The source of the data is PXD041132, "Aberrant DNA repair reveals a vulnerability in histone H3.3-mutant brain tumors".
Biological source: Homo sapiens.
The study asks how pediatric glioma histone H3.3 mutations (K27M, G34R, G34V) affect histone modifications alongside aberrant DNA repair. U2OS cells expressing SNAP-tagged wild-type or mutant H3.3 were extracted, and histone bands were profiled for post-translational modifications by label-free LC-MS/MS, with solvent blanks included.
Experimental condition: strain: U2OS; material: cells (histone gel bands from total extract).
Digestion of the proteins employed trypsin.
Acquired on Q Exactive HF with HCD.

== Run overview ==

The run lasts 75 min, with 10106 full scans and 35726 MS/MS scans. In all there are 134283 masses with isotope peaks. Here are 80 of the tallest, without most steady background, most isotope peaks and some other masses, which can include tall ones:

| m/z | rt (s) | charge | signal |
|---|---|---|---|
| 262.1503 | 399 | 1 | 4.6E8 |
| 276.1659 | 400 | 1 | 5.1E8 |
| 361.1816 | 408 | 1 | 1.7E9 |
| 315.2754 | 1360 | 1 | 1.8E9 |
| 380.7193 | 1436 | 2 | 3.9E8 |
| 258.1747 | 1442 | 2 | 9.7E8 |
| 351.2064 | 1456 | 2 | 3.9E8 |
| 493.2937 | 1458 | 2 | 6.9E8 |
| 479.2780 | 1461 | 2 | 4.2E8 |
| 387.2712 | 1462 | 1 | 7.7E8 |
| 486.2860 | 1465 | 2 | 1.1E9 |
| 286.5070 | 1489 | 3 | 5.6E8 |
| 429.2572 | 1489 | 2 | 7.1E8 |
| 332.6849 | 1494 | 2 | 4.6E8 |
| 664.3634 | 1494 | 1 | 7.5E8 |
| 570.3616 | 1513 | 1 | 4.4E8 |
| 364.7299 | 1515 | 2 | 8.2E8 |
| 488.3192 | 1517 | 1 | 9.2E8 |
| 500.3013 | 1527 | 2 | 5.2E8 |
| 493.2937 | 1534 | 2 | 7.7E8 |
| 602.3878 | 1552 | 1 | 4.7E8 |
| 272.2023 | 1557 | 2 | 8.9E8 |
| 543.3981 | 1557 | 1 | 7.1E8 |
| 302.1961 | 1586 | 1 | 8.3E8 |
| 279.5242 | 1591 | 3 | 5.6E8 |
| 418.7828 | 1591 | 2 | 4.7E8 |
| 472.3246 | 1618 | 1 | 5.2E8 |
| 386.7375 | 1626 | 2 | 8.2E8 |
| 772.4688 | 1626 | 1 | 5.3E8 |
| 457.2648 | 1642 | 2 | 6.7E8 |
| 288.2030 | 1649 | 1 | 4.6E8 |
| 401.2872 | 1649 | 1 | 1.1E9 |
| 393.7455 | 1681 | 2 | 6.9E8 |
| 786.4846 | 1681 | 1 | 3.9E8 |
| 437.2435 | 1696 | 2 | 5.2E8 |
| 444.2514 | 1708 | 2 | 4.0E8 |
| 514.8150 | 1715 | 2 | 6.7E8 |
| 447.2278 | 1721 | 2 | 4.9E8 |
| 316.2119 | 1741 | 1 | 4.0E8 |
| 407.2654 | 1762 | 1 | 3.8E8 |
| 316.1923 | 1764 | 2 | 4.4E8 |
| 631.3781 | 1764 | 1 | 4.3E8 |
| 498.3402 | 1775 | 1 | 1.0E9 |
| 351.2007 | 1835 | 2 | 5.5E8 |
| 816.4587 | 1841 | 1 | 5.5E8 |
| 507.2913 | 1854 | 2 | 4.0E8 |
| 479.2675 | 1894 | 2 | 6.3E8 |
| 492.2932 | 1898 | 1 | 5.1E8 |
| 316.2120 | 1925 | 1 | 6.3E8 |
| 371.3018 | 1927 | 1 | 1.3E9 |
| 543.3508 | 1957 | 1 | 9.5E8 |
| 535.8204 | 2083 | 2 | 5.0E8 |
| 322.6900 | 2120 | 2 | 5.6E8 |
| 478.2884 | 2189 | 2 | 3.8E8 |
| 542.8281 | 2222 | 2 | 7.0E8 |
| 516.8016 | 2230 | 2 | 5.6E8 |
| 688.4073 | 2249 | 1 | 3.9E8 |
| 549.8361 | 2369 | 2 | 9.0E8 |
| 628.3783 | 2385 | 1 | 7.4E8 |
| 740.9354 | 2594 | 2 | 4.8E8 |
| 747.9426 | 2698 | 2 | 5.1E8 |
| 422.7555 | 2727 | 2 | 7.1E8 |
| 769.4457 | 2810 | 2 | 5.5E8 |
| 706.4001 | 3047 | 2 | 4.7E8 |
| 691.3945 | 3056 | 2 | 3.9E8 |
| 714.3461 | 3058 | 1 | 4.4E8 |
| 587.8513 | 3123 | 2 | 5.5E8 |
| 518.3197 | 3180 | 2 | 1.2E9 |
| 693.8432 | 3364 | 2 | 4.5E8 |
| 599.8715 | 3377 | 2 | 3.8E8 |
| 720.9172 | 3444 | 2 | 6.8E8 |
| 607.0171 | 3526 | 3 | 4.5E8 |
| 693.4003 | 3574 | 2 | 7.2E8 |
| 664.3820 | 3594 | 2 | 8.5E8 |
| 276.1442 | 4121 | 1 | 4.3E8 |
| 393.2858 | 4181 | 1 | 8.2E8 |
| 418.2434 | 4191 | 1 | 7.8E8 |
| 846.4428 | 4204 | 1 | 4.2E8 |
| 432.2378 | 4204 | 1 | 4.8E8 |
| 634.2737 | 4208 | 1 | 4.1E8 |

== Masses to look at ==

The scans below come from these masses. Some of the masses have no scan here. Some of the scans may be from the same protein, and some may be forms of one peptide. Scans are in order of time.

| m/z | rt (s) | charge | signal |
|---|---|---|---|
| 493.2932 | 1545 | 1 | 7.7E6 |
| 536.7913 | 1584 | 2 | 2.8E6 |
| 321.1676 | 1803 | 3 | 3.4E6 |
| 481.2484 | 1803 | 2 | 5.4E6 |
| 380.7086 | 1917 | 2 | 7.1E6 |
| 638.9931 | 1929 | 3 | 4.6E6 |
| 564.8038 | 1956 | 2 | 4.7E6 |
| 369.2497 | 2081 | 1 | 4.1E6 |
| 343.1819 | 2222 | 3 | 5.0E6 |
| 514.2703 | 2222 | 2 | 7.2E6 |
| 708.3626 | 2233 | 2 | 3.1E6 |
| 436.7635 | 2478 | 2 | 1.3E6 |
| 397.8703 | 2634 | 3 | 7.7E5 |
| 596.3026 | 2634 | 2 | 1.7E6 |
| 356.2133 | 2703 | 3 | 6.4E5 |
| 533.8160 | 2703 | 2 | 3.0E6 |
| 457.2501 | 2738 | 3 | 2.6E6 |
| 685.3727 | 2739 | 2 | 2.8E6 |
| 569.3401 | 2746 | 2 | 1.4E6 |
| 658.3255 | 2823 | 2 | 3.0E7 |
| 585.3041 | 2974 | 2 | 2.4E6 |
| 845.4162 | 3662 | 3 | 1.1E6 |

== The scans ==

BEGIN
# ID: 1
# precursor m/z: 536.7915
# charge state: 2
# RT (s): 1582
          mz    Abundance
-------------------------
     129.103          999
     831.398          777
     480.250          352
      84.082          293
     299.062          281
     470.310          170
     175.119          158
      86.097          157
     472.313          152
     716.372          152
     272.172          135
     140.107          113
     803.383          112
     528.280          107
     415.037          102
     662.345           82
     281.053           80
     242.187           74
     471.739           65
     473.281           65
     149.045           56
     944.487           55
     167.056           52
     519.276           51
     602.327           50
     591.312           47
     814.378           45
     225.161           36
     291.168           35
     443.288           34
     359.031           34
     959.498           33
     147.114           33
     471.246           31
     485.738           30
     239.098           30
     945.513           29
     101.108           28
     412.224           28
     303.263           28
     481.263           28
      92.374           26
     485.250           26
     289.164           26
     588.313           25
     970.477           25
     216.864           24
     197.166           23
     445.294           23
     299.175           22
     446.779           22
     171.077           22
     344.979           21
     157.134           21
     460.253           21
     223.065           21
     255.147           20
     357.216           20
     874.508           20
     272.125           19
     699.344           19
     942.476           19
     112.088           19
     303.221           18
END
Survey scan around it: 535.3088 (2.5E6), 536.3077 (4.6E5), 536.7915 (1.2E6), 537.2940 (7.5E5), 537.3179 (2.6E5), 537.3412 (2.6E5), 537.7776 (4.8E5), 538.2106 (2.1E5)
Best match: LKDNEK[Propionyl]NR (confidence 90%)
Protein: Spliceosome RNA helicase DDX39B (DDX39B, Q13838)
Peak annotations: 84.082 [imm K-NH3], 86.097 [imm L/I], 101.108 [imm K], 112.088 [imm R-NH3], 175.119 [y1], 225.161 [b2-NH3], 242.187 [b2], 289.164 [y2], 357.216 [b3], 471.246 [y7-H2O++], 471.739 [y7-NH3++], 473.281 [y3], 480.250 [y7++], 528.280 [prec-NH3++], 602.327 [y4], 699.344 [y5-NH3], 716.372 [y5], 814.378 [y6-NH3], 831.398 [y6], 942.476 [y7-NH3], 959.498 [y7]

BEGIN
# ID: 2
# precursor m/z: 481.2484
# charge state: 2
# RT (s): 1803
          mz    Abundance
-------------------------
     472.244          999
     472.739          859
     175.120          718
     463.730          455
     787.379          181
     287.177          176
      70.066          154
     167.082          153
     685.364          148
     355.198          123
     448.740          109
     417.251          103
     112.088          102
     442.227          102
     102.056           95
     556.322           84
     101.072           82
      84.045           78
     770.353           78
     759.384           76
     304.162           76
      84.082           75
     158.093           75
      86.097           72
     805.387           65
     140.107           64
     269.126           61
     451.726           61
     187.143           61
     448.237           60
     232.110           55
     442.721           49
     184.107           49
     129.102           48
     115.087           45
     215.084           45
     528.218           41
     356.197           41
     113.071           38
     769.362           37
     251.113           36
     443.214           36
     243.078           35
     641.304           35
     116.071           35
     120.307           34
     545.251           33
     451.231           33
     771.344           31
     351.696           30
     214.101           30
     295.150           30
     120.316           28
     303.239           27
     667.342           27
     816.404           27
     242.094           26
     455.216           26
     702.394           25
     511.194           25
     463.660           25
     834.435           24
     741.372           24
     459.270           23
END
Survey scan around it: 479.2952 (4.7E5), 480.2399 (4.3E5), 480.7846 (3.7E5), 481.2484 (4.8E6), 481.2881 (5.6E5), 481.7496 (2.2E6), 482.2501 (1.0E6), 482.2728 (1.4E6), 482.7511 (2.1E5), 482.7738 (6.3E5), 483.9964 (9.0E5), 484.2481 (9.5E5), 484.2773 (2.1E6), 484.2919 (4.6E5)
Best match: QMERLER (confidence 95%)
Protein: Eukaryotic translation initiation factor 2 subunit 1 (EIF2S1, P05198)
Peak annotations: 84.045 [imm E-H2O], 86.097 [imm L/I], 101.072 [a1], 102.056 [imm E], 112.088 [imm R-NH3], 158.093 [y1-NH3], 175.120 [y1], 232.110 [a2], 242.094 [b2-H2O], 243.078 [b2-NH3], 287.177 [y4++], 304.162 [y2], 351.696 [y5++], 417.251 [y3], 472.244 [prec-H2O++], 472.739 [prec-NH3++], 545.251 [b4], 556.322 [y4-NH3], 641.304 [b5-NH3], 685.364 [y5-NH3], 702.394 [y5], 759.384 [a6], 769.362 [b6-H2O], 770.353 [b6-NH3], 787.379 [b6], 816.404 [y6-NH3]

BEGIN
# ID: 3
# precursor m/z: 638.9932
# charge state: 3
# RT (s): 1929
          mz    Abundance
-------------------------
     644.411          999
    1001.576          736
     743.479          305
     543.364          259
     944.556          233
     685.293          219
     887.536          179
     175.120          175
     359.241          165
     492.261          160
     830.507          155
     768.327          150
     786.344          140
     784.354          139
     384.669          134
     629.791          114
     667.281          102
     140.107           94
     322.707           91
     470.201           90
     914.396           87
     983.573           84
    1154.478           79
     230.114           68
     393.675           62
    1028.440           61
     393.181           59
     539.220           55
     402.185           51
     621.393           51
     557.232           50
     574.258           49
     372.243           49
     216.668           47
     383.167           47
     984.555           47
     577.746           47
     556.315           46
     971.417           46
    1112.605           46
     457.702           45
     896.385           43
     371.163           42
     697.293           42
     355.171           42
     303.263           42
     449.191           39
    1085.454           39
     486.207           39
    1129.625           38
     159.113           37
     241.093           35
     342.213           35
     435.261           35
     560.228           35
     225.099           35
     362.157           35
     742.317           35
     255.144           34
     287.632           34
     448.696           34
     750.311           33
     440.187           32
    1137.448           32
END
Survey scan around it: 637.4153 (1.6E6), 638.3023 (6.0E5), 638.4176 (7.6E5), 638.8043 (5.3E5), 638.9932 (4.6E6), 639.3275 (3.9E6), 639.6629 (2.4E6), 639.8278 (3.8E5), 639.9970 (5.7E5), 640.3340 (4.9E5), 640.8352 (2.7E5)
Best match: ASSHSSQTQGGGSVTK[Propionyl]K[Propionyl]R (confidence 90%)
Protein: Prelamin-A/C (LMNA, P02545)
Peak annotations: 175.120 [y1], 225.099 [SH internal], 230.114 [QT internal], 322.707 [y4++], 342.213 [y2-NH3], 355.171 [a4], 359.241 [y2], 372.243 [y5++], 383.167 [b4], 384.669 [b8-H2O++], 393.675 [b8++], 435.261 [y7-H2O++], 440.187 [HSSQ internal], 448.696 [b9-H2O++], 449.191 [b9-NH3++], 457.702 [b9++], 470.201 [b5], 486.207 [b10++], 539.220 [b6-H2O], 543.364 [y3], 556.315 [y10-H2O++], 557.232 [b6], 577.746 [b13-H2O++], 644.411 [y4], 667.281 [b7-H2O], 685.293 [b7], 743.479 [y5], 768.327 [b8-H2O], 786.344 [b8], 830.507 [y6], 887.536 [y7], 896.385 [b9-H2O], 914.396 [b9], 944.556 [y8], 971.417 [b10], 983.573 [y9-H2O], 984.555 [y9-NH3], 1001.576 [y9], 1028.440 [b11], 1085.454 [b12], 1112.605 [y10-NH3], 1129.625 [y10], 1154.478 [b13-H2O]

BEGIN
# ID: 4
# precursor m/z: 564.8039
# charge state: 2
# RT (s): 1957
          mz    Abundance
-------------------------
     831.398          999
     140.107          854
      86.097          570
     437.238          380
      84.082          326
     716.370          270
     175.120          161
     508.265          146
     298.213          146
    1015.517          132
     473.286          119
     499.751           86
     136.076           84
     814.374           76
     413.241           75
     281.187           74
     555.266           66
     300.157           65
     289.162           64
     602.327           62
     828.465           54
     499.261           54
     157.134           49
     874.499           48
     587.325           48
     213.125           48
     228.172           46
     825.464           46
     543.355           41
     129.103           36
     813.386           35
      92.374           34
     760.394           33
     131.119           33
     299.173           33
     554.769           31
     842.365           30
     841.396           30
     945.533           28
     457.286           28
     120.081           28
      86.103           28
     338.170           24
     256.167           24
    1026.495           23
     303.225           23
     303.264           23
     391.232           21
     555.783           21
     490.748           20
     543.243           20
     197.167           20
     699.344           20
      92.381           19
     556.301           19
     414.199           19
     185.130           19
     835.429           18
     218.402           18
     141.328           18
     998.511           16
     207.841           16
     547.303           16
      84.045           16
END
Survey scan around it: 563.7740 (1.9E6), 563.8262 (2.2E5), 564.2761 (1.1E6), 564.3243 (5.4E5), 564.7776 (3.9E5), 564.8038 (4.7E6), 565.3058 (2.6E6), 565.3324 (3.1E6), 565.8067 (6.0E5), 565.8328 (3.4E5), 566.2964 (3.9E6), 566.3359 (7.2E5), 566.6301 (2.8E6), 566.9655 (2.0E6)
Relative to scan 1, the neutral mass is about 56.02 Da heavier. Recurring here: scan 1's y1, y2, y3, y4, y5 and y6. Shifted by that mass, divided by the ion's charge: that scan's b2 to 298.213, b3 to 413.241, y7 to 1015.517, y7++ to 508.265.
Best match: LK[Propionyl]DNEK[Propionyl]NR (confidence 90%)
Protein: Spliceosome RNA helicase DDX39B (DDX39B, Q13838)
Peak annotations: 84.045 [imm E-H2O], 86.097 [imm L/I], 175.120 [y1], 281.187 [b2-NH3], 289.162 [y2], 298.213 [b2], 299.173 [K[Propionyl]N internal], 300.157 [K[Propionyl]D internal], 413.241 [b3], 414.199 [K[Propionyl]DN internal], 473.286 [y3], 499.261 [y7-H2O++], 499.751 [y7-NH3++], 508.265 [y7++], 543.243 [K[Propionyl]DNE internal], 602.327 [y4], 699.344 [y5-NH3], 716.370 [y5], 813.386 [y6-H2O], 814.374 [y6-NH3], 831.398 [y6], 1015.517 [y7]

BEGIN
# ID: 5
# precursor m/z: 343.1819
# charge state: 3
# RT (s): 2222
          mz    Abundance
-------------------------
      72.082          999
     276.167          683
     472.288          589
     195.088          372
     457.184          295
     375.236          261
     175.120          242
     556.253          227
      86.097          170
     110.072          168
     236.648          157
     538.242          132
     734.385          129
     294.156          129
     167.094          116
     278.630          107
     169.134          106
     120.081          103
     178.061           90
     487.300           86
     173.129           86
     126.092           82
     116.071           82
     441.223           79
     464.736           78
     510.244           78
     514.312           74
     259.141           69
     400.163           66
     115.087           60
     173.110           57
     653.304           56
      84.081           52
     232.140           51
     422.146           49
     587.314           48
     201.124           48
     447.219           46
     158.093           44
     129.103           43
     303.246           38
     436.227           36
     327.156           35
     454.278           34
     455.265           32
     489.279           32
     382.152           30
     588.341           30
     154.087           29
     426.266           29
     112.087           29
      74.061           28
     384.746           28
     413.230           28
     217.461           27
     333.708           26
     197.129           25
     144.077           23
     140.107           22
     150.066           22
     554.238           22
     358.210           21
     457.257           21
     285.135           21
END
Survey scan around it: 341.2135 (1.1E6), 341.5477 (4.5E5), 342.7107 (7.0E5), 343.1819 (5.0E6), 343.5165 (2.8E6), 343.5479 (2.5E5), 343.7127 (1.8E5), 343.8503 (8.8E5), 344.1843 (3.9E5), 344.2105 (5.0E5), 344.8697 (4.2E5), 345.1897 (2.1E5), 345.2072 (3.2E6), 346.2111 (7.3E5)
Best match: VGHFDPVTR (confidence 99%)
Protein: E3 ubiquitin-protein ligase CHIP (STUB1, Q9UNE7)
Peak annotations: 72.082 [imm V], 74.061 [imm T], 110.072 [imm H], 112.087 [imm R-NH3], 120.081 [imm F], 129.103 [a2], 158.093 [y1-NH3], 167.094 [GH-CO internal], 169.134 [PV-CO internal], 173.129 [VT-CO internal], 175.120 [y1], 195.088 [GH internal], 197.129 [PV internal], 201.124 [VT internal], 236.648 [y4++], 259.141 [y2-NH3], 276.167 [y2], 278.630 [b5++], 285.135 [HF internal], 294.156 [b3], 327.156 [b6++], 358.210 [y3-NH3], 375.236 [y3], 400.163 [HFD internal], 413.230 [a4], 436.227 [y7++], 441.223 [b4], 454.278 [y4-H2O], 455.265 [y4-NH3], 457.184 [GHFD internal], 464.736 [y8++], 472.288 [y4], 538.242 [b5-H2O], 556.253 [b5], 587.314 [y5], 653.304 [b6], 734.385 [y6]

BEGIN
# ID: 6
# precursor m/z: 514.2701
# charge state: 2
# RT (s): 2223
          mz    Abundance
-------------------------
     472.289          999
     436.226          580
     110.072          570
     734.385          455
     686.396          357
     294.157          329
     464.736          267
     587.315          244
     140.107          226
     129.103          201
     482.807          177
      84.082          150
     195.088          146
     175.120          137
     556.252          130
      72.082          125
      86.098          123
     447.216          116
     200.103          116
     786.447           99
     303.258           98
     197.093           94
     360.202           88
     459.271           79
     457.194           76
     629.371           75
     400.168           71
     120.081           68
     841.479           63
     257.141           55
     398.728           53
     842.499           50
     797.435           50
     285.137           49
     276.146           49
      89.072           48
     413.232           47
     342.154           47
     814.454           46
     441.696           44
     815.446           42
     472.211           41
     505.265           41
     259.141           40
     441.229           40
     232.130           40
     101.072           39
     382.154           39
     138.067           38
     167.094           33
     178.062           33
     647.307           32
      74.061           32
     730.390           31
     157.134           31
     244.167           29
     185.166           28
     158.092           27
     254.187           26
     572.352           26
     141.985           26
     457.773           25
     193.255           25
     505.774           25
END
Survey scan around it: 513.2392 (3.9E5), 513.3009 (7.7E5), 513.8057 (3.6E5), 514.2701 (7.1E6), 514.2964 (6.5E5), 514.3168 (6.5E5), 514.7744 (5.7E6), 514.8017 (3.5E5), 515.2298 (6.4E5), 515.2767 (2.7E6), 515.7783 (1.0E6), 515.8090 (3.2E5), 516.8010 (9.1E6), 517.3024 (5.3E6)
Same neutral mass as scan 5, in a different charge state and at about the same time. The peaks in common include scan 5's b4, b5, y1, y4, y5, y6, y7++ and y8++.
Best match: VGHFDPVTR (confidence 99%)
Protein: E3 ubiquitin-protein ligase CHIP (STUB1, Q9UNE7)
Peak annotations: 72.082 [imm V], 74.061 [imm T], 110.072 [imm H], 120.081 [imm F], 129.103 [a2], 158.092 [y1-NH3], 167.094 [GH-CO internal], 175.120 [y1], 195.088 [GH internal], 257.141 [HF-CO internal], 259.141 [y2-NH3], 276.146 [b3-H2O], 285.137 [HF internal], 294.157 [b3], 342.154 [GHF internal], 413.232 [a4], 436.226 [y7++], 441.229 [b4], 464.736 [y8++], 472.289 [y4], 505.265 [prec-H2O++], 556.252 [b5], 587.315 [y5], 734.385 [y6]

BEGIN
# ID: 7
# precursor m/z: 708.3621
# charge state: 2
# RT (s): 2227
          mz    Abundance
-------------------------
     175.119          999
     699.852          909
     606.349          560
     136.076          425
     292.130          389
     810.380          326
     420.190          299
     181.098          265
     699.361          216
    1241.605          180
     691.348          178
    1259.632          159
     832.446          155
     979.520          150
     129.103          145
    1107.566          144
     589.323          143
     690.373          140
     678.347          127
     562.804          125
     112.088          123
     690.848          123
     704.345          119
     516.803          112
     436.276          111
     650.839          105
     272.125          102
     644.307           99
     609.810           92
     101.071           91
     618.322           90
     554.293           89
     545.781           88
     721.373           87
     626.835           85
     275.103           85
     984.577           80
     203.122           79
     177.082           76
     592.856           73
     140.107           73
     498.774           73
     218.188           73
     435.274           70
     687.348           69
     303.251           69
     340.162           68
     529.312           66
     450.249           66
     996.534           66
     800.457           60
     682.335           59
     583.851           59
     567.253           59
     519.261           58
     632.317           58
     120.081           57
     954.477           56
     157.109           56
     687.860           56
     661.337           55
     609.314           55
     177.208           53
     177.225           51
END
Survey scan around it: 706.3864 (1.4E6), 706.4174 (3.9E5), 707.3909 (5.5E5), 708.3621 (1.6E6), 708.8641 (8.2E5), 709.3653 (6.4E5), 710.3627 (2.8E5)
Best match: YQQFKDFQRR (confidence 99%)
Protein: Spliceosome RNA helicase DDX39B (DDX39B, Q13838) (or a close relative)
Peak annotations: 101.071 [imm Q], 112.088 [imm R-NH3], 120.081 [imm F], 136.076 [imm Y], 157.109 [y1-H2O], 175.119 [y1], 275.103 [b2-NH3], 292.130 [b2], 420.190 [b3], 498.774 [y7++], 519.261 [QFKD internal], 554.293 [y8-NH3++], 562.804 [y8++], 567.253 [b4], 589.323 [y4-NH3], 606.349 [y4], 618.322 [y9-NH3++], 626.835 [y9++], 699.361 [prec-H2O++], 699.852 [prec-NH3++], 704.345 [y5-NH3], 721.373 [y5], 810.380 [b6], 832.446 [y6-NH3], 979.520 [y7-NH3], 996.534 [y7], 1107.566 [y8-NH3], 1241.605 [b9]

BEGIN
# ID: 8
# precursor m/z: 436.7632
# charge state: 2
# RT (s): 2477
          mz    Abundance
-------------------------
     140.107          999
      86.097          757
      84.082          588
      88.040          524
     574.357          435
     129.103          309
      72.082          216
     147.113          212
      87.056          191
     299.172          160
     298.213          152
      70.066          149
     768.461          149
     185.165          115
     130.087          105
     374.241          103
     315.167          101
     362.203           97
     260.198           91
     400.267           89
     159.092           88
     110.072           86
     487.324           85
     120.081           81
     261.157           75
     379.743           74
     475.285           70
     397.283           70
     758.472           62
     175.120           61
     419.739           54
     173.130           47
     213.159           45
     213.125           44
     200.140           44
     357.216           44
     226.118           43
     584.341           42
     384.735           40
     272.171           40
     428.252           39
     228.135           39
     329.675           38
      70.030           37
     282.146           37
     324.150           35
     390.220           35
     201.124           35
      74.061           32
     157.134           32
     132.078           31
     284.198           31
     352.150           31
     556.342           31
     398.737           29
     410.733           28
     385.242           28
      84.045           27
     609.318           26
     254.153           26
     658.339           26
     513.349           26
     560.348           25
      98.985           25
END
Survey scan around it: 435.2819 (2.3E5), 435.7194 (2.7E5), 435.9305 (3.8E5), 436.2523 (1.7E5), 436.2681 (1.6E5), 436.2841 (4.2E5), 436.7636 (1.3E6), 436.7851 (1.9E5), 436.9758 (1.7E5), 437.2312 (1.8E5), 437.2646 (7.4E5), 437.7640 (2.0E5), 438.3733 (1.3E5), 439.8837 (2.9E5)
Best match: NK[Propionyl]SLNLK (confidence 90%)
Protein: Spliceosome RNA helicase DDX39B (DDX39B, Q13838)
Peak annotations: 84.082 [imm K-NH3], 86.097 [imm L/I], 87.056 [a1], 129.103 [y1-H2O], 130.087 [y1-NH3], 147.113 [y1], 260.198 [y2], 282.146 [b2-NH3], 299.172 [b2], 315.167 [SLN internal], 357.216 [y3-NH3], 374.241 [y3], 379.743 [y6++], 385.242 [K[Propionyl]SL internal], 428.252 [prec-NH3++], 487.324 [y4], 556.342 [y5-H2O], 574.357 [y5], 758.472 [y6]

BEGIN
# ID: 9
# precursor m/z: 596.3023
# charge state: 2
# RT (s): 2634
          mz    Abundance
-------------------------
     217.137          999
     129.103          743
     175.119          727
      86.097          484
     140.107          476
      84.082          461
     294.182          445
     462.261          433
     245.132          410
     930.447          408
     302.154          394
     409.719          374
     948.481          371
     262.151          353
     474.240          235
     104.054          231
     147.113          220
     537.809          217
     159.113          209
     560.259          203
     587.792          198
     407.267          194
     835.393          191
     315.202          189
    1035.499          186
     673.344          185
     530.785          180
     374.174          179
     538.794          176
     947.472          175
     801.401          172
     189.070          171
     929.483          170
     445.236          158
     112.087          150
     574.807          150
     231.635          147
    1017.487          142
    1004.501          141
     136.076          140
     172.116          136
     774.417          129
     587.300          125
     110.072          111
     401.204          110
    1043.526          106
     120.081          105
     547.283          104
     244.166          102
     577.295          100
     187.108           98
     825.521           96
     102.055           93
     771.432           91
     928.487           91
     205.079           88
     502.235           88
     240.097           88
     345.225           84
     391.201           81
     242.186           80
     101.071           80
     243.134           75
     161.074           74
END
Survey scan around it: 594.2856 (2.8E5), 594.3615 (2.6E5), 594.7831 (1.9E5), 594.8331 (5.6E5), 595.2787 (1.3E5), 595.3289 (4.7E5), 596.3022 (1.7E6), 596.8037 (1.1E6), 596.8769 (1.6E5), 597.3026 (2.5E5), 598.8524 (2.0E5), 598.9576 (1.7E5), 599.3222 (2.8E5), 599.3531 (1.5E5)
Best match: MLEQLDMRR (confidence 99%)
Protein: Spliceosome RNA helicase DDX39B (DDX39B, Q13838) (or a close relative)
Peak annotations: 86.097 [imm L/I], 101.071 [imm Q], 102.055 [imm E], 104.054 [imm M], 112.087 [imm R-NH3], 175.119 [y1], 217.137 [a2], 243.134 [LE internal], 245.132 [b2], 374.174 [b3], 401.204 [y6-NH3++], 409.719 [y6++], 445.236 [y3-NH3], 462.261 [y3], 474.240 [y7++], 502.235 [b4], 530.785 [y8++], 560.259 [y4-NH3], 577.295 [y4], 587.300 [prec-H2O++], 587.792 [prec-NH3++], 673.344 [y5-NH3], 801.401 [y6-NH3], 930.447 [y7-NH3], 947.472 [y7], 1017.487 [b8], 1043.526 [y8-NH3]

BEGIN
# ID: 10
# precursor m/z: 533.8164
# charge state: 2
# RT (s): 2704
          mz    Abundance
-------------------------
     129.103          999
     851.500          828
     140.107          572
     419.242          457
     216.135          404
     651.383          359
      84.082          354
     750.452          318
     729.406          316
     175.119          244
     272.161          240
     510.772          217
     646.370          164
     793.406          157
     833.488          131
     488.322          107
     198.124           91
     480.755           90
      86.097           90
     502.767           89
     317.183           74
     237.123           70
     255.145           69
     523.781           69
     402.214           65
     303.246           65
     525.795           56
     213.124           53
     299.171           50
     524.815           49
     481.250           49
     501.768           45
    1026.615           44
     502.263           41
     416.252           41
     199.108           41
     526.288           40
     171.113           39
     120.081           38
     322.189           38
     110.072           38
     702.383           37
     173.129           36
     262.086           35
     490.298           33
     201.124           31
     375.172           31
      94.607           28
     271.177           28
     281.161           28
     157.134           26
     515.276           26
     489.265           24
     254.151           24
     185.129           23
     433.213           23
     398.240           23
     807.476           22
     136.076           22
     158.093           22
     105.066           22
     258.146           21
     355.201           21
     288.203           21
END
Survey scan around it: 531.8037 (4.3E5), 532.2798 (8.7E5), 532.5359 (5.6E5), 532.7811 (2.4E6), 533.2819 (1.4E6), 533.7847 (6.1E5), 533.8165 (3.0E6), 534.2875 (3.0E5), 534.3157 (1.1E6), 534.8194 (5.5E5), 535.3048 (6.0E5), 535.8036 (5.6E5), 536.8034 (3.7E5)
Best match: SKTVYSILR (confidence 99%)
Protein: Eukaryotic translation initiation factor 2 subunit 1 (EIF2S1, P05198)
Peak annotations: 84.082 [imm K-NH3], 86.097 [imm L/I], 136.076 [imm Y], 158.093 [y1-NH3], 175.119 [y1], 198.124 [b2-H2O], 199.108 [b2-NH3], 216.135 [b2], 271.177 [y2-NH3], 288.203 [y2], 299.171 [b3-H2O], 317.183 [b3], 398.240 [b4-H2O], 416.252 [b4], 488.322 [y4], 490.298 [y8++], 524.815 [prec-H2O++], 651.383 [y5], 750.452 [y6], 833.488 [y7-H2O], 851.500 [y7]

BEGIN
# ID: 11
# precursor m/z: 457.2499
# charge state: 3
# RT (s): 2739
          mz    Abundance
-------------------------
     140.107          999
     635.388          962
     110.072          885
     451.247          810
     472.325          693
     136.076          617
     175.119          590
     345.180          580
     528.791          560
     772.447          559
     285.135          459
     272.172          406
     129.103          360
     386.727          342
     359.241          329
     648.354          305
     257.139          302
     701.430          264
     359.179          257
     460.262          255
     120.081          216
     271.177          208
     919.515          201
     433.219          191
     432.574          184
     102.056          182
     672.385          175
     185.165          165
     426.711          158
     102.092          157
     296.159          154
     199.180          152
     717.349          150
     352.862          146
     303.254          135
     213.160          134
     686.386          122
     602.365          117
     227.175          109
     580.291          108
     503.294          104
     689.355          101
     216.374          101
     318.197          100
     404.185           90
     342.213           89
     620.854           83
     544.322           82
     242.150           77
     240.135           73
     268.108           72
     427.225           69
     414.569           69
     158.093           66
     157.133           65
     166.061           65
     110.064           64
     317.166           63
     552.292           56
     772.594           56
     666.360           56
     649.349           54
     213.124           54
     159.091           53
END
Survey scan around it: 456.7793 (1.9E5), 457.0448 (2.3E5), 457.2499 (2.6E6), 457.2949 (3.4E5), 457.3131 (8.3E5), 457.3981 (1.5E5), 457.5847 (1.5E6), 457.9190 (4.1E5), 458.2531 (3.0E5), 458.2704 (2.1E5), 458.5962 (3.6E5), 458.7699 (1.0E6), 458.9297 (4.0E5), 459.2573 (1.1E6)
Best match: EK[Propionyl]HFHYLK[Propionyl]R (confidence 90%)
Protein: Protein farnesyltransferase subunit beta (FNTB, P49356)
Peak annotations: 102.056 [a1], 110.072 [imm H], 120.081 [imm F], 136.076 [imm Y], 158.093 [y1-NH3], 175.119 [y1], 257.139 [HF-CO internal], 285.135 [HF internal], 296.159 [b2-H2O], 318.197 [y4++], 342.213 [y2-NH3], 352.862 [y7+++], 359.179 [b5-H2O++], 359.241 [y2], 386.727 [y5++], 433.219 [b3-H2O], 451.247 [prec-H2O+++], 460.262 [y6++], 472.325 [y3], 528.791 [y7++], 580.291 [b4-H2O], 620.854 [y8++], 635.388 [y4], 717.349 [b5-H2O], 772.447 [y5], 919.515 [y6]

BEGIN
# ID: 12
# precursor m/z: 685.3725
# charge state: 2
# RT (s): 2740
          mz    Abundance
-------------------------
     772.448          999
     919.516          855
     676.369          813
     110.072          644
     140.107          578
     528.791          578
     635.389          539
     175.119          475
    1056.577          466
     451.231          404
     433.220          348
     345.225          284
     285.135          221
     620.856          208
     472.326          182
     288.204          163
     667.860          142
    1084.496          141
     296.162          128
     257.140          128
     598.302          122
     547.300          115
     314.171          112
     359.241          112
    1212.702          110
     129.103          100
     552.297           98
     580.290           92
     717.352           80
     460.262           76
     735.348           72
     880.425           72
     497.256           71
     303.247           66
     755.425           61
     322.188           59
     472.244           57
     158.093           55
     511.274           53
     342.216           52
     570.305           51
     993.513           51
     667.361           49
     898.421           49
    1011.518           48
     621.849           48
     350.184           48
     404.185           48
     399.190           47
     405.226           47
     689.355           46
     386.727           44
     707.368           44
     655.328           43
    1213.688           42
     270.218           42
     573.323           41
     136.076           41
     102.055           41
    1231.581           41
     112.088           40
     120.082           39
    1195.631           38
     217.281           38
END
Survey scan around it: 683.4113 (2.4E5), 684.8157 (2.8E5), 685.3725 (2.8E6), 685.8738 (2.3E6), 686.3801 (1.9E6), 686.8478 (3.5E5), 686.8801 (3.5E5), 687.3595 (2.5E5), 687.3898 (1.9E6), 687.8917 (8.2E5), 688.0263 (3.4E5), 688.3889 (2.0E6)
The same neutral mass as scan 11, in a different charge state and at about the same time. Recurring here: scan 11's y3, y4, y5, y5++, y6, y6++, y7++ and y8++.
Best match: EK[Propionyl]HFHYLK[Propionyl]R (confidence 90%)
Protein: Protein farnesyltransferase subunit beta (FNTB, P49356)
Peak annotations: 102.055 [a1], 110.072 [imm H], 112.088 [imm R-NH3], 120.082 [imm F], 136.076 [imm Y], 158.093 [y1-NH3], 175.119 [y1], 257.140 [HF-CO internal], 285.135 [HF internal], 296.162 [b2-H2O], 314.171 [b2], 322.188 [K[Propionyl]H internal], 342.216 [y2-NH3], 359.241 [y2], 386.727 [y5++], 433.220 [b3-H2O], 451.231 [b3], 460.262 [y6++], 472.326 [y3], 497.256 [b7-H2O++], 528.791 [y7++], 570.305 [a4], 580.290 [b4-H2O], 598.302 [b4], 620.856 [y8++], 635.389 [y4], 676.369 [prec-H2O++], 717.352 [b5-H2O], 755.425 [y5-NH3], 772.448 [y5], 898.421 [b6], 919.516 [y6], 1056.577 [y7], 1195.631 [b8]

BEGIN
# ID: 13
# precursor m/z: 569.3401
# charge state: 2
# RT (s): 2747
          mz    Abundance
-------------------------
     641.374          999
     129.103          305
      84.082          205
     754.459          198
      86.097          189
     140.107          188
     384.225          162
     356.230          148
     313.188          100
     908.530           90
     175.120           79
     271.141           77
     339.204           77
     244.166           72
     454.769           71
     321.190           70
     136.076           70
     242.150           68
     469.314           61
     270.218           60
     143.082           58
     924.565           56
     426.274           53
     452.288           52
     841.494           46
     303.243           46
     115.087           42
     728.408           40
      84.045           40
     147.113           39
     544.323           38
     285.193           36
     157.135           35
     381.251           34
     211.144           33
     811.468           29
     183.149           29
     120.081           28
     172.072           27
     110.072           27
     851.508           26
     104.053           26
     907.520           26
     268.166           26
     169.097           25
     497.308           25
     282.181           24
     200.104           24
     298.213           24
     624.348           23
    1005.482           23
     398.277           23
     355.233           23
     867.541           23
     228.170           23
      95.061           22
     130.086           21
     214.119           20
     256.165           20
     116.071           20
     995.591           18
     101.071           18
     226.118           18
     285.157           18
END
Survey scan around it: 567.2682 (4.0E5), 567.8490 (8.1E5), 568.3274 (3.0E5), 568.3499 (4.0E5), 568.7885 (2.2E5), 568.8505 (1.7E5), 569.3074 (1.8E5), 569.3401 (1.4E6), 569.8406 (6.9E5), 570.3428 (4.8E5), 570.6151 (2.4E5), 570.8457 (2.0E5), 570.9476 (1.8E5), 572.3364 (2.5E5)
Best match: AAAGLLPGGK[Propionyl]AR (confidence 85%) or other (confidence 15%)
Protein: Striatin-interacting protein 1 (STRIP1, Q5VSL9)
Peak annotations: 86.097 [imm L/I], 115.087 [a2], 143.082 [b2], 175.120 [y1], 183.149 [LP-CO internal], 200.104 [AAG internal], 211.144 [LP internal], 214.119 [b3], 228.170 [K[Propionyl]A-CO internal], 242.150 [GK[Propionyl] internal], 256.165 [K[Propionyl]A internal], 268.166 [LPG internal], 271.141 [b4], 313.188 [GK[Propionyl]A internal], 321.190 [y6++], 355.233 [AGLL internal], 356.230 [a5], 381.251 [GLLP internal], 384.225 [b5], 469.314 [a6], 497.308 [b6], 544.323 [y5], 624.348 [y6-NH3], 641.374 [y6], 754.459 [y7], 867.541 [y8], 924.565 [y9]

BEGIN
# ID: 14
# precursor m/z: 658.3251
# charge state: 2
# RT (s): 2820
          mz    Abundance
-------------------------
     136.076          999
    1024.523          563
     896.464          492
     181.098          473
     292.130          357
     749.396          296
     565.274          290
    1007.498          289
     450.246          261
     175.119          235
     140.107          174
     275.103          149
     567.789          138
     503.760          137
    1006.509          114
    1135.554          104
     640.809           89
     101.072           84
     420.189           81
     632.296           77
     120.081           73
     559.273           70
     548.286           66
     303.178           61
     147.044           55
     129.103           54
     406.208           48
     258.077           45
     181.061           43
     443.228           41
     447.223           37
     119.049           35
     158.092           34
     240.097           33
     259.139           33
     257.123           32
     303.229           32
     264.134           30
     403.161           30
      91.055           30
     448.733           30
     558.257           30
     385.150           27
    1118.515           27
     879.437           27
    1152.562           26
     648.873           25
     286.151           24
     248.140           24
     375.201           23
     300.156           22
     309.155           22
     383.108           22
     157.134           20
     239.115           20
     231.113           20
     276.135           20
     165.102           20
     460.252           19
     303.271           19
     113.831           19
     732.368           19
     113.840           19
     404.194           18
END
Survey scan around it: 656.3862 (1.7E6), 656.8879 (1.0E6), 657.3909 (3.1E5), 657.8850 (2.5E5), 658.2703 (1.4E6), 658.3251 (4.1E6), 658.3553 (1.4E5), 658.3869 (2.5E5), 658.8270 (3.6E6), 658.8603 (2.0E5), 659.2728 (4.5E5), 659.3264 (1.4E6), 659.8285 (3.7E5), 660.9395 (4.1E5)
Relative to scan 7, the neutral mass is about 100.07 Da lighter. Recurring here: scan 7's b2, b3 and y1. Moved by the same mass, divided by the ion's charge: that scan's y7 to 896.464 (y6 here), y7++ to 448.733 (y6++ here).
Best match: YQQFK[Propionyl]DFQR (confidence 90%)
Protein: Spliceosome RNA helicase DDX39B (DDX39B, Q13838) (or a close relative)
Peak annotations: 101.072 [imm Q], 120.081 [imm F], 136.076 [imm Y], 158.092 [y1-NH3], 175.119 [y1], 248.140 [QF-CO internal], 257.123 [QQ internal], 264.134 [a2], 275.103 [b2-NH3], 276.135 [QF internal], 286.151 [y2-NH3], 292.130 [b2], 300.156 [K[Propionyl]D internal], 303.178 [y2], 375.201 [y5++], 403.161 [b3-NH3], 404.194 [QQF internal], 420.189 [b3], 447.223 [FK[Propionyl]D internal], 448.733 [y6++], 450.246 [y3], 503.760 [y7-H2O++], 565.274 [y4], 567.789 [y8-H2O++], 732.368 [y5-NH3], 749.396 [y5], 879.437 [y6-NH3], 896.464 [y6], 1006.509 [y7-H2O], 1007.498 [y7-NH3], 1024.523 [y7], 1135.554 [y8-NH3]

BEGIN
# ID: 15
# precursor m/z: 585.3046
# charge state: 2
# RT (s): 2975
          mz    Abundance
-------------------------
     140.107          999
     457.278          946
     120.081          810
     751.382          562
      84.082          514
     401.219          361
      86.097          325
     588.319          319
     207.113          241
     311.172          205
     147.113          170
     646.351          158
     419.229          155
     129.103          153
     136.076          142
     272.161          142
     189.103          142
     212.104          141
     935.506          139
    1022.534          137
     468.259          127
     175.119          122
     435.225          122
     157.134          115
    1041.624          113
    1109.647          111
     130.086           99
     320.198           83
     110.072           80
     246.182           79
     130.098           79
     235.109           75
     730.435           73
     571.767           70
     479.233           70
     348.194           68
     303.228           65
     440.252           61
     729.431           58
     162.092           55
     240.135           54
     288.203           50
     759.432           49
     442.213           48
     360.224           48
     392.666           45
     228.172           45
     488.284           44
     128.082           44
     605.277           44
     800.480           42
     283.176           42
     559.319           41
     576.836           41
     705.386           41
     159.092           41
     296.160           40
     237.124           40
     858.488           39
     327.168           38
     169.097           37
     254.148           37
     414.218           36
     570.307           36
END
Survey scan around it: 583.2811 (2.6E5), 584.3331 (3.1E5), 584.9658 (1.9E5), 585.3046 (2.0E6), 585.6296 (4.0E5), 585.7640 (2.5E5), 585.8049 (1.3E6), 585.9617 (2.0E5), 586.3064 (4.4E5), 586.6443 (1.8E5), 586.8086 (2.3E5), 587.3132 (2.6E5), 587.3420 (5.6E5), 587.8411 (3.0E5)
Best match: FSK[Propionyl]YMPNVK (confidence 90%)
Protein: Spliceosome RNA helicase DDX39B (DDX39B, Q13838)
Peak annotations: 84.082 [imm K-NH3], 120.081 [imm F], 129.103 [y1-H2O], 130.086 [y1-NH3], 136.076 [imm Y], 147.113 [y1], 207.113 [a2], 212.104 [PN internal], 228.172 [y2-H2O], 235.109 [b2], 246.182 [y2], 254.148 [SK[Propionyl]-H2O internal], 272.161 [SK[Propionyl] internal], 311.172 [PNV internal], 320.198 [K[Propionyl]Y-CO internal], 348.194 [K[Propionyl]Y internal], 360.224 [y3], 401.219 [b3-H2O], 419.229 [b3], 435.225 [SK[Propionyl]Y internal], 440.252 [y4-NH3], 442.213 [MPNV internal], 457.278 [y4], 468.259 [y7++], 479.233 [K[Propionyl]YM internal], 588.319 [y5], 751.382 [y6], 935.506 [y7], 1022.534 [y8]

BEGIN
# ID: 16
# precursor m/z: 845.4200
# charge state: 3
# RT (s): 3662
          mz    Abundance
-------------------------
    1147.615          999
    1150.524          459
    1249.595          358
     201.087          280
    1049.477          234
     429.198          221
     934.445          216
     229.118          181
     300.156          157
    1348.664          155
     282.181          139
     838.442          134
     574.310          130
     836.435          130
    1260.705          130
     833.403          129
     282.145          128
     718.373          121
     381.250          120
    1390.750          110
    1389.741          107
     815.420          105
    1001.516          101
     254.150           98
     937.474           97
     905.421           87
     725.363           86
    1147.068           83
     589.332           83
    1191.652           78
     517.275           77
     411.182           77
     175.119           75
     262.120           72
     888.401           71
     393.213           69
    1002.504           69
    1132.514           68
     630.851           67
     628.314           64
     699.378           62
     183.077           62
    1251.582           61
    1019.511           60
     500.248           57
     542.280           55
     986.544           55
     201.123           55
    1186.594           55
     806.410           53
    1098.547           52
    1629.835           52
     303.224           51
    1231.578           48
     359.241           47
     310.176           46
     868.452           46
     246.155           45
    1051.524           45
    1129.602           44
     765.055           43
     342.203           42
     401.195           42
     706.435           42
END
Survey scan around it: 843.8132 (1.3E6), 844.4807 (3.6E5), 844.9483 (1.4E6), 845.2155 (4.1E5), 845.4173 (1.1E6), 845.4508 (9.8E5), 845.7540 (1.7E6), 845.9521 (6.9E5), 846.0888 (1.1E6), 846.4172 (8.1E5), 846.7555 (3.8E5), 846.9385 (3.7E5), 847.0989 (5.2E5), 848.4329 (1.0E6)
Best match: GVFNVQMEPK[Propionyl]VVTDTDETELAR (confidence 90%)
Protein: Eukaryotic translation initiation factor 2 subunit 1 (EIF2S1, P05198)
Peak annotations: 175.119 [y1], 246.155 [y2], 359.241 [y3], 381.250 [PK[Propionyl]V internal], 500.248 [b5-NH3], 517.275 [b5], 589.332 [y5], 628.314 [b6-NH3], 718.373 [y6], 806.410 [y14-H2O++], 815.420 [y14++], 833.403 [y7], 888.401 [b8-NH3], 905.421 [b8], 934.445 [y8], 1049.477 [y9], 1132.514 [y10-H2O], 1150.524 [y10], 1186.594 [b10], 1231.578 [y11-H2O], 1249.595 [y11], 1348.664 [y12], 1629.835 [y14]

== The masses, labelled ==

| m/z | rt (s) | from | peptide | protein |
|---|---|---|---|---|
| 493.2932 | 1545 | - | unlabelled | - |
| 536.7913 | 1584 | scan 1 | LKDNEK[Propionyl]NR | DDX39B |
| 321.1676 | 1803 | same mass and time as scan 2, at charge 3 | QMERLER | EIF2S1 |
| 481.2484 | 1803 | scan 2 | QMERLER | EIF2S1 |
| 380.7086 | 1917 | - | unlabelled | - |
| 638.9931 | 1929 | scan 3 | ASSHSSQTQGGGSVTK[Propionyl]K[Propionyl]R | LMNA |
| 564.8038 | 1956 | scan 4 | LK[Propionyl]DNEK[Propionyl]NR | DDX39B |
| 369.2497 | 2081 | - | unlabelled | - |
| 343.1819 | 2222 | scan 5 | VGHFDPVTR | STUB1 |
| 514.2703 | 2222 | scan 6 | VGHFDPVTR | STUB1 |
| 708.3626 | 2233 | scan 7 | YQQFKDFQRR | DDX39B (or a close relative) |
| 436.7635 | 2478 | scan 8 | NK[Propionyl]SLNLK | DDX39B |
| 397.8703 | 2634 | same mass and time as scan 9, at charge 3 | MLEQLDMRR | DDX39B (or a close relative) |
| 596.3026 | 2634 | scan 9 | MLEQLDMRR | DDX39B (or a close relative) |
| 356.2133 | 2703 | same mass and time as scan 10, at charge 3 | SKTVYSILR | EIF2S1 |
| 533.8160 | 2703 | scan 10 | SKTVYSILR | EIF2S1 |
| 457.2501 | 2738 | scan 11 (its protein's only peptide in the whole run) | EK[Propionyl]HFHYLK[Propionyl]R | FNTB (rests on one peptide) |
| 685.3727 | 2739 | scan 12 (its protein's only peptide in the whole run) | EK[Propionyl]HFHYLK[Propionyl]R | FNTB (rests on one peptide) |
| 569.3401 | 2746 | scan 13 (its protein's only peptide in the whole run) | AAAGLLPGGK[Propionyl]AR | STRIP1 (rests on one peptide) |
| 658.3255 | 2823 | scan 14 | YQQFK[Propionyl]DFQR | DDX39B (or a close relative) |
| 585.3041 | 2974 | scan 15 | FSK[Propionyl]YMPNVK | DDX39B |
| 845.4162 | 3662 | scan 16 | GVFNVQMEPK[Propionyl]VVTDTDETELAR | EIF2S1 |

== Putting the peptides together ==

- Scans 1, 4, 7, 8, 9, 14 and 15: 6 peptides of Spliceosome RNA helicase DDX39B (DDX39B, Q13838). These scans cover residues 136-144, 182-188, 201-209, 269-276 and 330-339 of its 428 residues. 3 of the peptides could also come from a close relative.
- Scans 2, 10 and 16: 3 peptides of Eukaryotic translation initiation factor 2 subunit 1 (EIF2S1, P05198). These scans cover residues 105-113 and 267-295 of its 315 residues.